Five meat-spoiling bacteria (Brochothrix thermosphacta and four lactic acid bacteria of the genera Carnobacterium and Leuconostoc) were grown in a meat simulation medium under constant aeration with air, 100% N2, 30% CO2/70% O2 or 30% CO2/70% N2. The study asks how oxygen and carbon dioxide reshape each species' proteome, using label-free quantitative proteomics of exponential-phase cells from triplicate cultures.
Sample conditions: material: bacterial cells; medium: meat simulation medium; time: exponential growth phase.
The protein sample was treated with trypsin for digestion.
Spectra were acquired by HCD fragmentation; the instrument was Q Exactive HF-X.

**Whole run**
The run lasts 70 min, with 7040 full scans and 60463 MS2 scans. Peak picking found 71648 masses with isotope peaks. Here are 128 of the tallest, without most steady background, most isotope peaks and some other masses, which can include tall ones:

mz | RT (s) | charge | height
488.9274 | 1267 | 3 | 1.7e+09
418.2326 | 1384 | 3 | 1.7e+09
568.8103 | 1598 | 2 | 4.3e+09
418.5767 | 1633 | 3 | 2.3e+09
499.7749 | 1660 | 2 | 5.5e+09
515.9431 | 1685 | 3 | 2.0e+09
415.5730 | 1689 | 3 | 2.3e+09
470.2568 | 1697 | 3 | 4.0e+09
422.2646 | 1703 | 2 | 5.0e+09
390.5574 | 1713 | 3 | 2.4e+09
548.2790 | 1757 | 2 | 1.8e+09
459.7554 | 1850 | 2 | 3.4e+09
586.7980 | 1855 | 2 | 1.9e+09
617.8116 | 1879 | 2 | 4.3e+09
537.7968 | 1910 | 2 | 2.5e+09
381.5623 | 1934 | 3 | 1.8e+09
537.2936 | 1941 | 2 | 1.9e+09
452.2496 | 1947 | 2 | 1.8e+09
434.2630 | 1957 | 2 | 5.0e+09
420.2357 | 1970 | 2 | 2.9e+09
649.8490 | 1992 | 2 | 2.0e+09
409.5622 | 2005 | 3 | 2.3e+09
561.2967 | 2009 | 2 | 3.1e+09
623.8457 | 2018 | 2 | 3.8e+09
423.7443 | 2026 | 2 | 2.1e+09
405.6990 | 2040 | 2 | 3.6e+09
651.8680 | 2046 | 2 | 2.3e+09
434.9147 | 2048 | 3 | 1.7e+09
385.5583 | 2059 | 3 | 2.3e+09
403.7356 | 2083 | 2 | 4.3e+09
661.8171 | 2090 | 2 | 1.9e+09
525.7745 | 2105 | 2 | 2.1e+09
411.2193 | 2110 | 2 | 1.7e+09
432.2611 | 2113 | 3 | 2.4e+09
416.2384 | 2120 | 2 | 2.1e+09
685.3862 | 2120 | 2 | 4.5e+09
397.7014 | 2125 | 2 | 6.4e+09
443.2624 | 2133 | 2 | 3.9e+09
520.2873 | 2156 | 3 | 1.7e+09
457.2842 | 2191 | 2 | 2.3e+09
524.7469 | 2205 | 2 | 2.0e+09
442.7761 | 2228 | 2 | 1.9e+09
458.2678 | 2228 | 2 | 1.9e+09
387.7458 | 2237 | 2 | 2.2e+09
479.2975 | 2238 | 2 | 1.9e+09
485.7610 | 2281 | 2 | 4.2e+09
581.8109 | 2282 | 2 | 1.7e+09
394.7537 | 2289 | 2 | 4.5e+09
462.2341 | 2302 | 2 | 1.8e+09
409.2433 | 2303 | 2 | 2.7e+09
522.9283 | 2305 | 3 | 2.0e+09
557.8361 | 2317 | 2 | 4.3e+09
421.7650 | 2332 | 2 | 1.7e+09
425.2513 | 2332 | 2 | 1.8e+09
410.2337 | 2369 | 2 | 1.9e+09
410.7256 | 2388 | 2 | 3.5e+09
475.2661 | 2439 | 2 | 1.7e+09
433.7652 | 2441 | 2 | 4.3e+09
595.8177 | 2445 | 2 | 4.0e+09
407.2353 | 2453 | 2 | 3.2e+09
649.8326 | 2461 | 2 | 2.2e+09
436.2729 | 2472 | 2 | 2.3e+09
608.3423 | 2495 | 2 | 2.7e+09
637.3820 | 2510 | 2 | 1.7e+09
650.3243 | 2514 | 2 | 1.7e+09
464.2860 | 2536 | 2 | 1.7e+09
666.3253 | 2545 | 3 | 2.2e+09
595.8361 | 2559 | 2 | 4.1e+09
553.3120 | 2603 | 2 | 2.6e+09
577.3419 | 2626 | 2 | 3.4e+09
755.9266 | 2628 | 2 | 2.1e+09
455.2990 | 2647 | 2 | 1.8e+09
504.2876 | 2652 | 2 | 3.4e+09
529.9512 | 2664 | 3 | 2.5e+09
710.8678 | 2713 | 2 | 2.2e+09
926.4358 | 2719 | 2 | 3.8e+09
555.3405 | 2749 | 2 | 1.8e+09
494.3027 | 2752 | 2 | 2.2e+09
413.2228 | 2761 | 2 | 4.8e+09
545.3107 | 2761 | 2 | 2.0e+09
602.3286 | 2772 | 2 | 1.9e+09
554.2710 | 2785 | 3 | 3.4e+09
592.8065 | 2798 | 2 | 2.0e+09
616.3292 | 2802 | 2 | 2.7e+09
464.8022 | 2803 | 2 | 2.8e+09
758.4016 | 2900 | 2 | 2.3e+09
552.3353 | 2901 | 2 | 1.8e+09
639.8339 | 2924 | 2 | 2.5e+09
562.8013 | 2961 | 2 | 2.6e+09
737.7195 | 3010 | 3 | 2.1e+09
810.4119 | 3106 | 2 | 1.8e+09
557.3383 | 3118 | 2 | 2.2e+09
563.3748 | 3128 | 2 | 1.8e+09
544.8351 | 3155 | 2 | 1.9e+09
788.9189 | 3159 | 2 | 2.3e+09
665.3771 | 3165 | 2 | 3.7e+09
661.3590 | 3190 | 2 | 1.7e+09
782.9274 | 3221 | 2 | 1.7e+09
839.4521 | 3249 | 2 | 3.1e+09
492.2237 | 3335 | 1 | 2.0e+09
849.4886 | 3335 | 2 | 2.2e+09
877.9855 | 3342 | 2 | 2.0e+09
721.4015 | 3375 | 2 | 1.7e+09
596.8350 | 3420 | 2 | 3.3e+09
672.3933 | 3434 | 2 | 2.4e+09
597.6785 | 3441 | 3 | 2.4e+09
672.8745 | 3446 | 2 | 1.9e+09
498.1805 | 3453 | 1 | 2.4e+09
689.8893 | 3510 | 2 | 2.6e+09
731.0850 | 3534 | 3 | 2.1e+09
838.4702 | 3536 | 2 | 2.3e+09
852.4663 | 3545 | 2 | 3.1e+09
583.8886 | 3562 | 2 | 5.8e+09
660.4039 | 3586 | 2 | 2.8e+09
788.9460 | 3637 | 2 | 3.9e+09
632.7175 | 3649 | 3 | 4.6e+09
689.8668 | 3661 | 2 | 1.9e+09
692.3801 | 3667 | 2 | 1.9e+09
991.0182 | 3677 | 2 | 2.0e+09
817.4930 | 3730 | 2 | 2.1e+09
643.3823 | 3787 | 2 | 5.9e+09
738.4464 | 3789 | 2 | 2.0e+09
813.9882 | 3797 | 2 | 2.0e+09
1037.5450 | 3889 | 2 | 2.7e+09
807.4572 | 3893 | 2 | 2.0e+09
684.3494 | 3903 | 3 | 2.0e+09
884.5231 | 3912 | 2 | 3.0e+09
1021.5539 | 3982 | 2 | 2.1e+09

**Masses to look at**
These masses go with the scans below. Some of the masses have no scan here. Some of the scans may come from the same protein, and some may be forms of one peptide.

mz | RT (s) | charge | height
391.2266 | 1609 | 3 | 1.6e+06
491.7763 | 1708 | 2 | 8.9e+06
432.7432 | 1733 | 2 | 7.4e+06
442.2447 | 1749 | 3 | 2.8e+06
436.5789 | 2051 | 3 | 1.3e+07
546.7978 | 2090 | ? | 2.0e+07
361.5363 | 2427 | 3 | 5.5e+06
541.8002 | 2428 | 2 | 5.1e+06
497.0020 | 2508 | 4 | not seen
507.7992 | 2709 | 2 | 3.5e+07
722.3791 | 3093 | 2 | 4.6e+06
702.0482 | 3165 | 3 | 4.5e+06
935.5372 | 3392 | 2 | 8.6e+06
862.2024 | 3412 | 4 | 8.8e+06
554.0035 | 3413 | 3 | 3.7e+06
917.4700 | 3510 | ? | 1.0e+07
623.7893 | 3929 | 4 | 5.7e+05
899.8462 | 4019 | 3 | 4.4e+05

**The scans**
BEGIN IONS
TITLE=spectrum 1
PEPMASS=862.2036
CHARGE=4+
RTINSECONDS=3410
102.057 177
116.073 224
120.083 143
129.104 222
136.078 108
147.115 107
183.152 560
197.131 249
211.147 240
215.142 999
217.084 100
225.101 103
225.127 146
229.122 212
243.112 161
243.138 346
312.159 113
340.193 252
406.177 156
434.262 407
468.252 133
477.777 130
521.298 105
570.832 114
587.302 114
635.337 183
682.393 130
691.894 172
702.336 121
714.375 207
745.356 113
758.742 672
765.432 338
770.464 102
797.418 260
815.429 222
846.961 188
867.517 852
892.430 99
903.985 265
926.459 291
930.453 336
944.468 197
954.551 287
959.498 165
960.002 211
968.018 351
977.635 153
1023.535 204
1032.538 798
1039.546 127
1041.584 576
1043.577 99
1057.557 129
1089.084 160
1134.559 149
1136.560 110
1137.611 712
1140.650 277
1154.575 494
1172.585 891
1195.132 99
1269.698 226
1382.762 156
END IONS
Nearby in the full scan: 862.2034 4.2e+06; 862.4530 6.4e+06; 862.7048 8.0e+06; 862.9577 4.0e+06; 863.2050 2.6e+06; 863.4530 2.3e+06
Interpreted peaks:
y1+: 147.115
y7+: 770.464
y8+: 867.517
y8++: 434.262
y9+: 954.551
y9++: 477.777
y10+: 1041.584
y10++: 521.298
y11+: 1140.650
y11++: 570.832
y12+: 1269.698
y13++: 691.894
y14++: 765.432
y15++: 846.961
y16++: 903.985
y17++: 968.018
y18++: 1032.538
y19++: 1089.084
y20++: 1137.611
y20+++: 758.742
y21++: 1195.132
y27+++: 1039.546
b2+: 243.138
b7+: 815.429
b8+: 944.468
b9+: 1057.557
b10+: 1172.585
y1-H2O+: 129.104
y17-NH3++: 959.498
y18-H2O++: 1023.535
b2-H2O+: 225.127
b3-H2O+: 312.159
b6-H2O+: 682.393
b7-H2O+: 797.418
b8-H2O+: 926.459
b10-H2O+: 1154.575
a1+: 102.057
a2+: 215.142
int PI-CO: 183.152
int PI: 211.147
int SE: 217.084
int LD: 229.122
int QN: 243.112
int PIE: 340.193
int QNY: 406.177
int PIEQ: 468.252
immonium F: 120.083
immonium Y: 136.078
y17-NH3++ M+1: 960.002
Possible sequences:
- EISEKLDELDPIEQNYFLEVSSPGAERPLK, 99%

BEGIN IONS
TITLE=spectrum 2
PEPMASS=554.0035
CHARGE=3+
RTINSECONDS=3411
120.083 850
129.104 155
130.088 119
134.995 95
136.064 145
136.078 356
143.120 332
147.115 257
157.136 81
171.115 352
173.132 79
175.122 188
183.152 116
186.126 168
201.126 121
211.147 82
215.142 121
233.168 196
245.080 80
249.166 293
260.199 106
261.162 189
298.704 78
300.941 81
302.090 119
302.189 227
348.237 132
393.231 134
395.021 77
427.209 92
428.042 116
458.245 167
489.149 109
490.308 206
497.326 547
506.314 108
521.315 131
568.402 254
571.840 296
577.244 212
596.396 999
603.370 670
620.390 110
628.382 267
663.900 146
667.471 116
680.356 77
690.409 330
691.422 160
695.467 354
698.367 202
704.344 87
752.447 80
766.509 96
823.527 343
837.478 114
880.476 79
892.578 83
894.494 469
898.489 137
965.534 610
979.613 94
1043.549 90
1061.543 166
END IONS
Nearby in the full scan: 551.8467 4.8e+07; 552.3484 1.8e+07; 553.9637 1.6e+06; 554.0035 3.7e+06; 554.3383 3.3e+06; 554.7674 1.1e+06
Interpreted peaks:
y1+: 175.122
y3+: 393.231
y4+: 506.314
y5+: 603.370
y5++: 302.189
y6+: 690.409
y7+: 837.478
y8+: 894.494
y9+: 965.534
y14++: 752.447
b4+: 497.326
b4++: 249.166
b5+: 596.396
b5++: 298.704
b6+: 695.467
b6++: 348.237
b7+: 766.509
b8+: 823.527
a5+: 568.402
a6+: 667.471
int VA-CO: 143.120
int VA: 171.115
int PL-CO: 183.152
int PL: 211.147
int LF-CO: 233.168
int LF: 261.162
immonium F: 120.083
Possible sequences:
- RLVQVVAGFSPLFAR, 99%

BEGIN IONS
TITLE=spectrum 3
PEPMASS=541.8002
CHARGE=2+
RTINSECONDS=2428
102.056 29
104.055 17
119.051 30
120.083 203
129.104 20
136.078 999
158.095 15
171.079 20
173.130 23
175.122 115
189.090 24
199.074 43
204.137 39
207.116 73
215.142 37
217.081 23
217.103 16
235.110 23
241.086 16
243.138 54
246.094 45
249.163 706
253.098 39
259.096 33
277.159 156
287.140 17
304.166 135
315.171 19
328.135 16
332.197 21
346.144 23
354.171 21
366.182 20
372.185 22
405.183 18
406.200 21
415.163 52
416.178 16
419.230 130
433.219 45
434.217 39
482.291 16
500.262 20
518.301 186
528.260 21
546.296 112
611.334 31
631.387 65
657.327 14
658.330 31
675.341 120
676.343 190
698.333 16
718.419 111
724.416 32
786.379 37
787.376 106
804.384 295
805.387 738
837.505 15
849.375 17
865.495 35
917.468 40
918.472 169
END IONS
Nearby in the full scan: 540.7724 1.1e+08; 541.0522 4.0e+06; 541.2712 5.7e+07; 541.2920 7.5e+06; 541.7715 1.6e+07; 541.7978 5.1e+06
Interpreted peaks:
y1+: 175.122
y4+: 482.291
y5+: 611.334
y6+: 724.416
y7+: 837.505
b2+: 246.094
b6+: 658.330
y1-NH3+: 158.095
immonium E: 102.056
immonium M: 104.055
Possible sequences:
- MNIIEGHLR, 90%
Apparently also in the isolation window: ESFSIVSQGK, 2+, precursor 541.29. Ions: y2+ 204.137, y3+ 332.197, y4+ 419.230, y5+ 518.301, y6+ 631.387, y7+ 718.419, y8+ 865.495

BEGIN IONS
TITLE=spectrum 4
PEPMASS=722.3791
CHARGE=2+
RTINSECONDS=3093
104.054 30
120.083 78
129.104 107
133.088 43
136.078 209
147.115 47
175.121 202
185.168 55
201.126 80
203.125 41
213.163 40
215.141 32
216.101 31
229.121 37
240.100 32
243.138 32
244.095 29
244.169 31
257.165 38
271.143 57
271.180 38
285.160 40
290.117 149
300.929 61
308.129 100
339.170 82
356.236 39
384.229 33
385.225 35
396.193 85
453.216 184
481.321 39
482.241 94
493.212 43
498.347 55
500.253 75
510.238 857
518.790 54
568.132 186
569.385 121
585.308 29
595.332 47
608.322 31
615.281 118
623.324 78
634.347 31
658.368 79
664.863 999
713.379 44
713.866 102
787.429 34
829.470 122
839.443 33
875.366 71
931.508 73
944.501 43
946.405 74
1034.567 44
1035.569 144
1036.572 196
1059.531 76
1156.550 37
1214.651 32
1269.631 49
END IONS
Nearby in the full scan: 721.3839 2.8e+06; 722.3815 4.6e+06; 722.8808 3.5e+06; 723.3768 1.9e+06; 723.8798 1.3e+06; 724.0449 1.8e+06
Interpreted peaks:
y1+: 175.121
y4+: 498.347
y5+: 569.385
y7+: 829.470
y8+: 944.501
y9+: 1059.531
y10++: 608.322
y11++: 664.863
b2+: 229.121
b3+: 385.225
b4+: 500.253
b5+: 615.281
b7+: 875.366
b8+: 946.405
b10+: 1156.550
b11+: 1269.631
y2-NH3+: 271.180
y4-NH3+: 481.321
b4-H2O+: 482.241
a2+: 201.126
prec-H2O++: 713.379
prec-NH3++: 713.866
immonium M: 104.054
Possible sequences:
- DLRDDMEAPLLR, 99%

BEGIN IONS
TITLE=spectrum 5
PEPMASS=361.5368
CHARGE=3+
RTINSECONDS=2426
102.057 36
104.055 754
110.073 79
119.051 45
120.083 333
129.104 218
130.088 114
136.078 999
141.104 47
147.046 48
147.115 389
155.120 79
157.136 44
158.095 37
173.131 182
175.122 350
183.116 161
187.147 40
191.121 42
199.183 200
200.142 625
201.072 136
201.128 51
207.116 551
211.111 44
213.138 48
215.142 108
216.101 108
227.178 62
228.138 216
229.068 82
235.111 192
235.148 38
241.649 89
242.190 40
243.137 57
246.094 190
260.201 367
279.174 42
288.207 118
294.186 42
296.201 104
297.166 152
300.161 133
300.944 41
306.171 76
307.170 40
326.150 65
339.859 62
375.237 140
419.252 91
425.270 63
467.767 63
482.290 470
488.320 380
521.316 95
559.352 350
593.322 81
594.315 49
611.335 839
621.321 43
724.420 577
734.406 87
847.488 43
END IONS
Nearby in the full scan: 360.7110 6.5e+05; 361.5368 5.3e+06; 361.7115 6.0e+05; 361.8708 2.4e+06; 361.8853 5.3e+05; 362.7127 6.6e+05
The same neutral mass as scan 3, at another charge and at about the same time. The peaks in common include that scan's b2+, y1+, y4+, y5+ and y6+.
Interpreted peaks:
y1+: 175.122
y2+: 288.207
y3+: 425.270
y3++: 213.138
y4+: 482.290
y4++: 241.649
y5+: 611.335
y5++: 306.171
y6+: 724.420
b2+: 246.094
y1-NH3+: 158.095
y5-H2O+: 593.322
y5-H2O++: 297.166
y8-NH3++: 467.767
b2-NH3+: 229.068
int IEG: 300.161
immonium E: 102.057
immonium M: 104.055
immonium H: 110.073
Possible sequences:
- MNIIEGHLR, 99%

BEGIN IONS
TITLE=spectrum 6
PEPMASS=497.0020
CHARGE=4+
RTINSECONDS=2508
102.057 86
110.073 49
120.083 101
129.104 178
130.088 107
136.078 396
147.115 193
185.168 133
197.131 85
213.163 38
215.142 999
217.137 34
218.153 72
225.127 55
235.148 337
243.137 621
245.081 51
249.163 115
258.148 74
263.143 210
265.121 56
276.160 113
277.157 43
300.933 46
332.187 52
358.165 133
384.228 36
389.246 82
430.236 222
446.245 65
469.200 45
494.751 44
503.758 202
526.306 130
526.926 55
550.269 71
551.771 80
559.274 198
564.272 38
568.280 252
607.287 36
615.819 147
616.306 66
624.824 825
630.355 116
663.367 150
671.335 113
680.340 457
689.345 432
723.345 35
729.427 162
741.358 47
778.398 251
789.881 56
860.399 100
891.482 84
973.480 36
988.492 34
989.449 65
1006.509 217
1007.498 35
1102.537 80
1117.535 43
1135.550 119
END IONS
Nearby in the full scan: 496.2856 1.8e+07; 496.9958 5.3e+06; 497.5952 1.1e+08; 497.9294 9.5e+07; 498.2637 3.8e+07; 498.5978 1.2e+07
Interpreted peaks:
y1+: 147.115
y12++: 741.358
y13++: 789.881
y13+++: 526.926
b2+: 277.157
y1-H2O+: 129.104
y1-NH3+: 130.088
a2+: 249.163
immonium E: 102.057
immonium H: 110.073
immonium F: 120.083
immonium Y: 136.078
Possible sequences:
- LYEPFEDSKEHEGYLK via the M+1 peak, 35%

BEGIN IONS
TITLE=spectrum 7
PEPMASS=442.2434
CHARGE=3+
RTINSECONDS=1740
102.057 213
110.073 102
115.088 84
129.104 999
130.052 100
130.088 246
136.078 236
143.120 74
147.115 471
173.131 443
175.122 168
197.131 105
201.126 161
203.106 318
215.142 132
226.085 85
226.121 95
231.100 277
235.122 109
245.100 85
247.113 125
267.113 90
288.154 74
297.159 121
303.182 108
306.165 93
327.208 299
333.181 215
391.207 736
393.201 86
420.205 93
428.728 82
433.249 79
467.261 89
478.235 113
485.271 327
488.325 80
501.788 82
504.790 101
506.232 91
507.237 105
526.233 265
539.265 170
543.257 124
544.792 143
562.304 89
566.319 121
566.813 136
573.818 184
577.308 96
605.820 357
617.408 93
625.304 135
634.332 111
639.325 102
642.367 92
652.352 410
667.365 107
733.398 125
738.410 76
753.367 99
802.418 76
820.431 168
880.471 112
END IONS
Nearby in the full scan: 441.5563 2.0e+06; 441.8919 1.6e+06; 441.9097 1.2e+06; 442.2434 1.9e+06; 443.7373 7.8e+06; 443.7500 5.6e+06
Interpreted peaks:
y1+: 147.115
y3+: 391.207
y4+: 506.232
y5+: 634.332
y6+: 733.398
y7+: 880.471
y8++: 504.790
y9++: 562.304
y10++: 605.820
b2+: 201.126
b8++: 467.261
y1-H2O+: 129.104
y1-NH3+: 130.088
y3-CH4SO+: 327.208
y10-CH4SO++: 573.818
a2+: 173.131
int SDKF: 478.235
y4+ M+1: 507.237
Possible sequences:
- LSDKFVKDPM[+15.9949]K via the M+1 peak, 95%

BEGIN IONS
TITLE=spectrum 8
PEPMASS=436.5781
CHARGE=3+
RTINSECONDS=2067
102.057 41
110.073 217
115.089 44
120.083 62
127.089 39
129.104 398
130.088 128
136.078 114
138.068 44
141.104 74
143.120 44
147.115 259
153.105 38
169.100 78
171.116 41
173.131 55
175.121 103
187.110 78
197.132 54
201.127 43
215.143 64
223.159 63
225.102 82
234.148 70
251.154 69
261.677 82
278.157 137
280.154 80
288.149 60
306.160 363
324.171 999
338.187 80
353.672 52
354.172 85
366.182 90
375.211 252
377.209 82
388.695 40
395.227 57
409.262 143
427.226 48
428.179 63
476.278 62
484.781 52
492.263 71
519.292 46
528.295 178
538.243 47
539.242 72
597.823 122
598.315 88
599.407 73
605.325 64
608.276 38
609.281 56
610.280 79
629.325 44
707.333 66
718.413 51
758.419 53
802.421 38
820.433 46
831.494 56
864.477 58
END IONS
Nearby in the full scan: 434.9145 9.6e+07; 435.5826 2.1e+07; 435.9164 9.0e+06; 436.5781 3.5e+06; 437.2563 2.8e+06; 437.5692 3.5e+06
Interpreted peaks:
y1+: 147.115
y2+: 278.157
y3+: 375.211
y7+: 864.477
y10++: 597.823
b2+: 201.127
y1-H2O+: 129.104
y1-NH3+: 130.088
b4-NH3+: 427.226
a2+: 173.131
immonium F: 120.083
Possible sequences:
- LSDKFVKDPMK, 99%

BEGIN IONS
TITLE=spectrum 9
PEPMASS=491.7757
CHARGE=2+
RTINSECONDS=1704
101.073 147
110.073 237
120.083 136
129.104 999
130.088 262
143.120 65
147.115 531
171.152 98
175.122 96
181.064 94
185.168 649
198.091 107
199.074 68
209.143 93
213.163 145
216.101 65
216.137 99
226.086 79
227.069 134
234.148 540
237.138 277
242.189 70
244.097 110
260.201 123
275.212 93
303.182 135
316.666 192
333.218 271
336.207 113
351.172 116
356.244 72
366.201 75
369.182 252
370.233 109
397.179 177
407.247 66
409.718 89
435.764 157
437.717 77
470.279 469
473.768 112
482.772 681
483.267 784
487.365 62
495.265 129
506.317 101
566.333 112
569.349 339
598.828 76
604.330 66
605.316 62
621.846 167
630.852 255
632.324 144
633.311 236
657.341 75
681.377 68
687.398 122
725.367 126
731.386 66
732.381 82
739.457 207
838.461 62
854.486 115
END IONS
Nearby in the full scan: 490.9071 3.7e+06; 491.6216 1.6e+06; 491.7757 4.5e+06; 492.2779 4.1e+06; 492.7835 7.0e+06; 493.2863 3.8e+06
Interpreted peaks:
y1+: 147.115
y2+: 234.148
y3+: 333.218
y4+: 470.279
y5+: 569.349
y7+: 739.457
y7++: 370.233
y8+: 854.486
b2+: 244.097
y1-H2O+: 129.104
y1-NH3+: 130.088
y2-H2O+: 216.137
b2-H2O+: 226.086
b2-NH3+: 227.069
b4-NH3+: 397.179
b5-H2O+: 495.265
b6-H2O+: 632.324
b6-NH3+: 633.311
b6-H2O++: 316.666
b7-NH3+: 732.381
b7-H2O++: 366.201
b8-H2O++: 409.718
a1+: 101.073
a2+: 216.101
prec-H2O++: 482.772
prec-NH3++: 483.267
int LV-CO: 185.168
int VH-CO: 209.143
int LV: 213.163
int VH: 237.138
int VHV: 336.207
int GLVH: 407.247
immonium H: 110.073
Possible sequences:
- QDGLVHVSK, 99%

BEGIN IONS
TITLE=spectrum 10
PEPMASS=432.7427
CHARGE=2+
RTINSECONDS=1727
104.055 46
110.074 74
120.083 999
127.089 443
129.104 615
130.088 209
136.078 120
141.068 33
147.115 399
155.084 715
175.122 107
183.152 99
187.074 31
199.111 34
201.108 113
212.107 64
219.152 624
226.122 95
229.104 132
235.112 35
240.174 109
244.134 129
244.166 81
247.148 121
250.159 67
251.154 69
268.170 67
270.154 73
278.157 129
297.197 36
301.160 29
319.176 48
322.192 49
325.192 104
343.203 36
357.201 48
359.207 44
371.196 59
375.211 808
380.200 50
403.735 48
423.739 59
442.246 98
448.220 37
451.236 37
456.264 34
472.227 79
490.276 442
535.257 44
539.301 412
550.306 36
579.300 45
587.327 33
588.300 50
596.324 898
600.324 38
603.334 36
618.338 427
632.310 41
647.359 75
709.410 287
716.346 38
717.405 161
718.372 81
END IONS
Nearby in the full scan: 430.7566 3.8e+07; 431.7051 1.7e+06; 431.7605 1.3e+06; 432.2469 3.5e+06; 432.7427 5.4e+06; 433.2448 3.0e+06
Relative to scan 8, the neutral mass is about 443.24 Da lighter. Recurring here: that scan's y1+, y2+ and y3+.
Interpreted peaks:
y1+: 147.115
y2+: 278.157
y3+: 375.211
y5+: 618.338
y6+: 717.405
y6++: 359.207
b2+: 247.148
b4+: 490.276
b5+: 587.327
b6+: 718.372
y1-H2O+: 129.104
y1-NH3+: 130.088
y3-H2O+: 357.201
y4-H2O+: 472.227
y5-H2O+: 600.324
y5-NH3++: 301.160
a2+: 219.152
prec-H2O++: 423.739
int VKD: 343.203
immonium M: 104.055
immonium F: 120.083
Possible sequences:
- FVKDPMK, 98%

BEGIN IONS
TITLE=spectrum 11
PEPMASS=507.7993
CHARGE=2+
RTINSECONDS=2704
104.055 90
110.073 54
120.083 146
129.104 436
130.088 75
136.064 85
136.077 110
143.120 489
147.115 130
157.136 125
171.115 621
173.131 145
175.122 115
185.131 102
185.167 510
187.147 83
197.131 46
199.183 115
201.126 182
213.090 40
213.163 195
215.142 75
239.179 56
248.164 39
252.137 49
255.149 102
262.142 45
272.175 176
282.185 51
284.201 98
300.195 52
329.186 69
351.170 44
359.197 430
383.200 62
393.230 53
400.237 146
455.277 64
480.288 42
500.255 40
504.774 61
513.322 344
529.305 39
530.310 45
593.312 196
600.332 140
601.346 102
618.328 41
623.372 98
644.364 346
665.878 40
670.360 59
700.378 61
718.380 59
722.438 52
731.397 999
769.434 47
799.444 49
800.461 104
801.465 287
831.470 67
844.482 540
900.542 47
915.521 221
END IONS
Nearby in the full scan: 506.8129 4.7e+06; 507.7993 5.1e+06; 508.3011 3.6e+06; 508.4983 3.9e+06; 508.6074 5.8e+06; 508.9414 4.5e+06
Interpreted peaks:
y1+: 175.122
y2+: 272.175
y3+: 400.237
y4+: 513.322
y5+: 644.364
y6+: 731.397
y7+: 844.482
y8+: 915.521
b2+: 171.115
b3+: 284.201
y2-NH3+: 255.149
a2+: 143.120
int AL-CO: 157.136
int LS-CO: 173.131
int AL: 185.131
int LS: 201.126
immonium M: 104.055
Possible sequences:
- VALSMIQPR, 99%
Apparently also in the isolation window: IVSIAGIPDK, 2+, precursor 506.81. Ions: y1+ 147.115, b2+ 213.163, y2+ 262.142, b3+ 300.195, y3+ 359.197, y5+ 529.305, y8+ 800.461

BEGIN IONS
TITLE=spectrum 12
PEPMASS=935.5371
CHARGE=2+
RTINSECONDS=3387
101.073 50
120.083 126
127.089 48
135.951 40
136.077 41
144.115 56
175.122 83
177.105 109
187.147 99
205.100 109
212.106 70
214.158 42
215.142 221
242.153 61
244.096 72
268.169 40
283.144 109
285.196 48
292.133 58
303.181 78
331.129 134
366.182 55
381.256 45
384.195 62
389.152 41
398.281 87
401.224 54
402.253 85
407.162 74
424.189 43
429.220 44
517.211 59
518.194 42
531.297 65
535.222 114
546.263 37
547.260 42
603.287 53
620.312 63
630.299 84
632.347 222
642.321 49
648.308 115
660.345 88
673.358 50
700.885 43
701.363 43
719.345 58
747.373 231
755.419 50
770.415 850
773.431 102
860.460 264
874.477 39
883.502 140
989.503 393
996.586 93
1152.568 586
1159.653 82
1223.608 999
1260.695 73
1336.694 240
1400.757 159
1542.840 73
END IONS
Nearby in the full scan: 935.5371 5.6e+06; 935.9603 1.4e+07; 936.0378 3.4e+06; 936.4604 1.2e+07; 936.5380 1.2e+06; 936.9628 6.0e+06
Interpreted peaks:
y6+: 673.358
y7+: 770.415
y8+: 883.502
y9+: 996.586
y10+: 1159.653
y11+: 1260.695
y14+: 1542.840
b2+: 215.142
b8+: 874.477
a2+: 187.147
int PNA: 283.144
int PNAT: 384.195
int PNATY: 547.260
int PNATYL: 660.345
immonium Q: 101.073
immonium Y: 136.077
Possible sequences:
- TLLPNATYLLPPAQTEK, 99%
Apparently also in the isolation window: GFSDQIAYEIDTEVQR, 2+, precursor 935.96. Ions: y1+ 175.122, b2+ 205.100, b3+ 292.133, y2+ 303.181, y3+ 402.253, b4+ 407.162, y4+ 531.297, b5+ 535.222, y5+ 632.347, b6+ 648.308, b7+ 719.345, y6+ 747.373, y7+ 860.460, y8+ 989.503, y9+ 1152.568, y10+ 1223.608, y11+ 1336.694

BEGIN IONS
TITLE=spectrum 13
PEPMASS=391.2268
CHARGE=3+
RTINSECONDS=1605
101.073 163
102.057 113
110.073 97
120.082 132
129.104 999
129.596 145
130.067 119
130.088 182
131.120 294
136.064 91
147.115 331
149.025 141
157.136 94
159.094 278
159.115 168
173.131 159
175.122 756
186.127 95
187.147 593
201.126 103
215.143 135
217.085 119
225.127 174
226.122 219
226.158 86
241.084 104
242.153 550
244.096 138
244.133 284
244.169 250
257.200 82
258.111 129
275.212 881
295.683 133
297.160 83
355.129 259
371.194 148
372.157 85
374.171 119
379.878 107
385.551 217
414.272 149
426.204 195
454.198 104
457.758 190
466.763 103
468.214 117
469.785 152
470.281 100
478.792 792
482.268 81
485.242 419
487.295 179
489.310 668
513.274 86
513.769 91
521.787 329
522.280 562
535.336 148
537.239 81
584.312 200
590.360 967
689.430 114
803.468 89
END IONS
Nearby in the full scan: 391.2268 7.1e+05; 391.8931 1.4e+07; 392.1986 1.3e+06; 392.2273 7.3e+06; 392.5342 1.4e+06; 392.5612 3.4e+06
Interpreted peaks: -
Possible sequences: none found

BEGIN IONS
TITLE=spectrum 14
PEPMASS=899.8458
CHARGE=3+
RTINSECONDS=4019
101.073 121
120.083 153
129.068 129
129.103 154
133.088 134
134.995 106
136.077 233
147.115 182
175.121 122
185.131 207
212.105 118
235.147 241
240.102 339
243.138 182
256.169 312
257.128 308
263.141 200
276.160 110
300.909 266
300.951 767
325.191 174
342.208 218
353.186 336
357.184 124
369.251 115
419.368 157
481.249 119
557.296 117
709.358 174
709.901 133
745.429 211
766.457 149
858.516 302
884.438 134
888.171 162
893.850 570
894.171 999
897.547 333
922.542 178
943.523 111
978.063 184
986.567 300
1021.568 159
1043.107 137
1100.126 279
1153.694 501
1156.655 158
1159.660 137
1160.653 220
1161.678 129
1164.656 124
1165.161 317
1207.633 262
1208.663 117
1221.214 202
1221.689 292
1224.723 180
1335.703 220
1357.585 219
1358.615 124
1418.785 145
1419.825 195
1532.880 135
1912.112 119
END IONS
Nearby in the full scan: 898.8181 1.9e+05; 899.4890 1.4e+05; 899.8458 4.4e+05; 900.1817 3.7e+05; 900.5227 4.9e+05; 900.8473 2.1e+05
Interpreted peaks:
y1+: 147.115
y2+: 276.160
y8+: 897.547
y12+: 1418.785
y12++: 709.901
y13++: 766.457
y15++: 858.516
y16++: 922.542
y17++: 986.567
y18++: 1043.107
y19++: 1100.126
y20++: 1164.656
y21++: 1221.214
b2+: 257.128
y1-H2O+: 129.103
y5-NH3+: 557.296
y17-NH3++: 978.063
b2-NH3+: 240.102
b3-NH3+: 353.186
b4-H2O+: 481.249
b6-NH3+: 709.358
a1+: 101.073
a3+: 342.208
prec-H2O+++: 893.850
prec-NH3+++: 894.171
immonium Y: 136.077
y20++ M+1: 1165.161
Possible sequences:
- QQLENLQQALLTYEKPLLNALEK, 99%

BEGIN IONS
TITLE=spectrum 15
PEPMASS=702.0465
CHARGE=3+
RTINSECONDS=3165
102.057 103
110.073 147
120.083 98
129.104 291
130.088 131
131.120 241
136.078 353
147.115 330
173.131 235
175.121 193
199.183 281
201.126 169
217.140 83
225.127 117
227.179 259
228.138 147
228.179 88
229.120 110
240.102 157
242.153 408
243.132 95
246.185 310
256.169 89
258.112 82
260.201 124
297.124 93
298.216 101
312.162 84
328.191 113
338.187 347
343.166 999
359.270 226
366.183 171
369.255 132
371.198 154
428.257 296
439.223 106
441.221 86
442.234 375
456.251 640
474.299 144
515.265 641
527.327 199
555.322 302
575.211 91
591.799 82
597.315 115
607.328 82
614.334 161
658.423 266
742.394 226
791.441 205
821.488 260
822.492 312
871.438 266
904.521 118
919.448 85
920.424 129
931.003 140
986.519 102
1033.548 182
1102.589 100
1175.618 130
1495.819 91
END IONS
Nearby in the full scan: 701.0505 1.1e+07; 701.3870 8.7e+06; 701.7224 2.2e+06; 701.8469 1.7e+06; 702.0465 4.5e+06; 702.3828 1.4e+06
Interpreted peaks:
y1+: 175.121
y4+: 515.265
y5+: 614.334
y6+: 742.394
y7+: 871.438
b7+: 791.441
b8+: 904.521
y10-H2O++: 591.799
b10-H2O+: 1102.589
immonium E: 102.057
immonium Y: 136.078
Possible sequences:
- KYIESAVIESIEQVPNER, 90%
Apparently also in the isolation window: IQVEHPVTEM[+15.9949]VYGIDLIK, 3+, precursor 700.71. Ions: y1+ 147.115, b2+ 242.153, y2+ 260.201, b5+ 607.328, y6+ 658.423, y7+ 821.488, b9+ 1033.548

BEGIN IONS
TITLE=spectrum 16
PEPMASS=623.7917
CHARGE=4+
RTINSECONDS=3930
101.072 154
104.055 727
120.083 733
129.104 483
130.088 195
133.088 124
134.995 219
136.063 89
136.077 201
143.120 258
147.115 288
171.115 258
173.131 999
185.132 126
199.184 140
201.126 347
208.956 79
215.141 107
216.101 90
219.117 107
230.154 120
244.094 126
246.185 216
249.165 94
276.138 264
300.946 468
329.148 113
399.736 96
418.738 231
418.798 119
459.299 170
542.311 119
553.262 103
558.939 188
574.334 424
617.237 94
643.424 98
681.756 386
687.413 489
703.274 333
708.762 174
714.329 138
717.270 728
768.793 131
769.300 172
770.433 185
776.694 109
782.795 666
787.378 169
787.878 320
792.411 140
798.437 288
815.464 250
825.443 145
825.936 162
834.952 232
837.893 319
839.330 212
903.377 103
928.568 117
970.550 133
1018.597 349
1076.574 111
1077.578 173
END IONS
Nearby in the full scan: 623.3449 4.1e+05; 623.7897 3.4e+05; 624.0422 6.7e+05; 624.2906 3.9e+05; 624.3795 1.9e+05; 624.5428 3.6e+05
Interpreted peaks: -
Possible sequences: not identified

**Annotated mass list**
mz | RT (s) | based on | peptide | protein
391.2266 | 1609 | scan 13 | no label | -
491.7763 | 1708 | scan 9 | QDGLVHVSK | tex
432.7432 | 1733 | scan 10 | FVKDPMK | tex
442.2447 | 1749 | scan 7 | LSDKFVKDPM[+15.9949]K via the M+1 peak | tex
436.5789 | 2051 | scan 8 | LSDKFVKDPMK | tex
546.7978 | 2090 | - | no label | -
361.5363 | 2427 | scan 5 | MNIIEGHLR | ribH
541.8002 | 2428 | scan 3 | MNIIEGHLR | ribH
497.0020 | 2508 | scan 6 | LYEPFEDSKEHEGYLK via the M+1 peak (only a guess) | rimP, if the peptide is right
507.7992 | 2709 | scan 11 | VALSMIQPR | tex
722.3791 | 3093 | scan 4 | DLRDDMEAPLLR | tex
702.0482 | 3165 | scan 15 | KYIESAVIESIEQVPNER | fbnA
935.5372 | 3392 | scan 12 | TLLPNATYLLPPAQTEK | fbnA
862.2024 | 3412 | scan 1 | EISEKLDELDPIEQNYFLEVSSPGAERPLK | rimP
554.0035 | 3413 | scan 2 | RLVQVVAGFSPLFAR | fbnA
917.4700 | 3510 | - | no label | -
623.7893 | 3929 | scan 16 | no label | -
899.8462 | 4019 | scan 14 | QQLENLQQALLTYEKPLLNALEK | Aldehyde dehydrogenase (A0A2X0QFS3)

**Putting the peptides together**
- Scans 2, 12 and 15: 3 peptides of Rqc2 homolog RqcH (fbnA, A0A1D2KVW8). These scans cover residues 81-98, 155-171 and 195-209 of its 567 residues.
- Scans 4, 7, 8, 9, 10 and 11: 5 peptides of RNA helicase transcriptional accessory protein (tex, A0A1D2LP95). These scans cover residues 623-634, 669-688 and 710-718 of its 721 residues.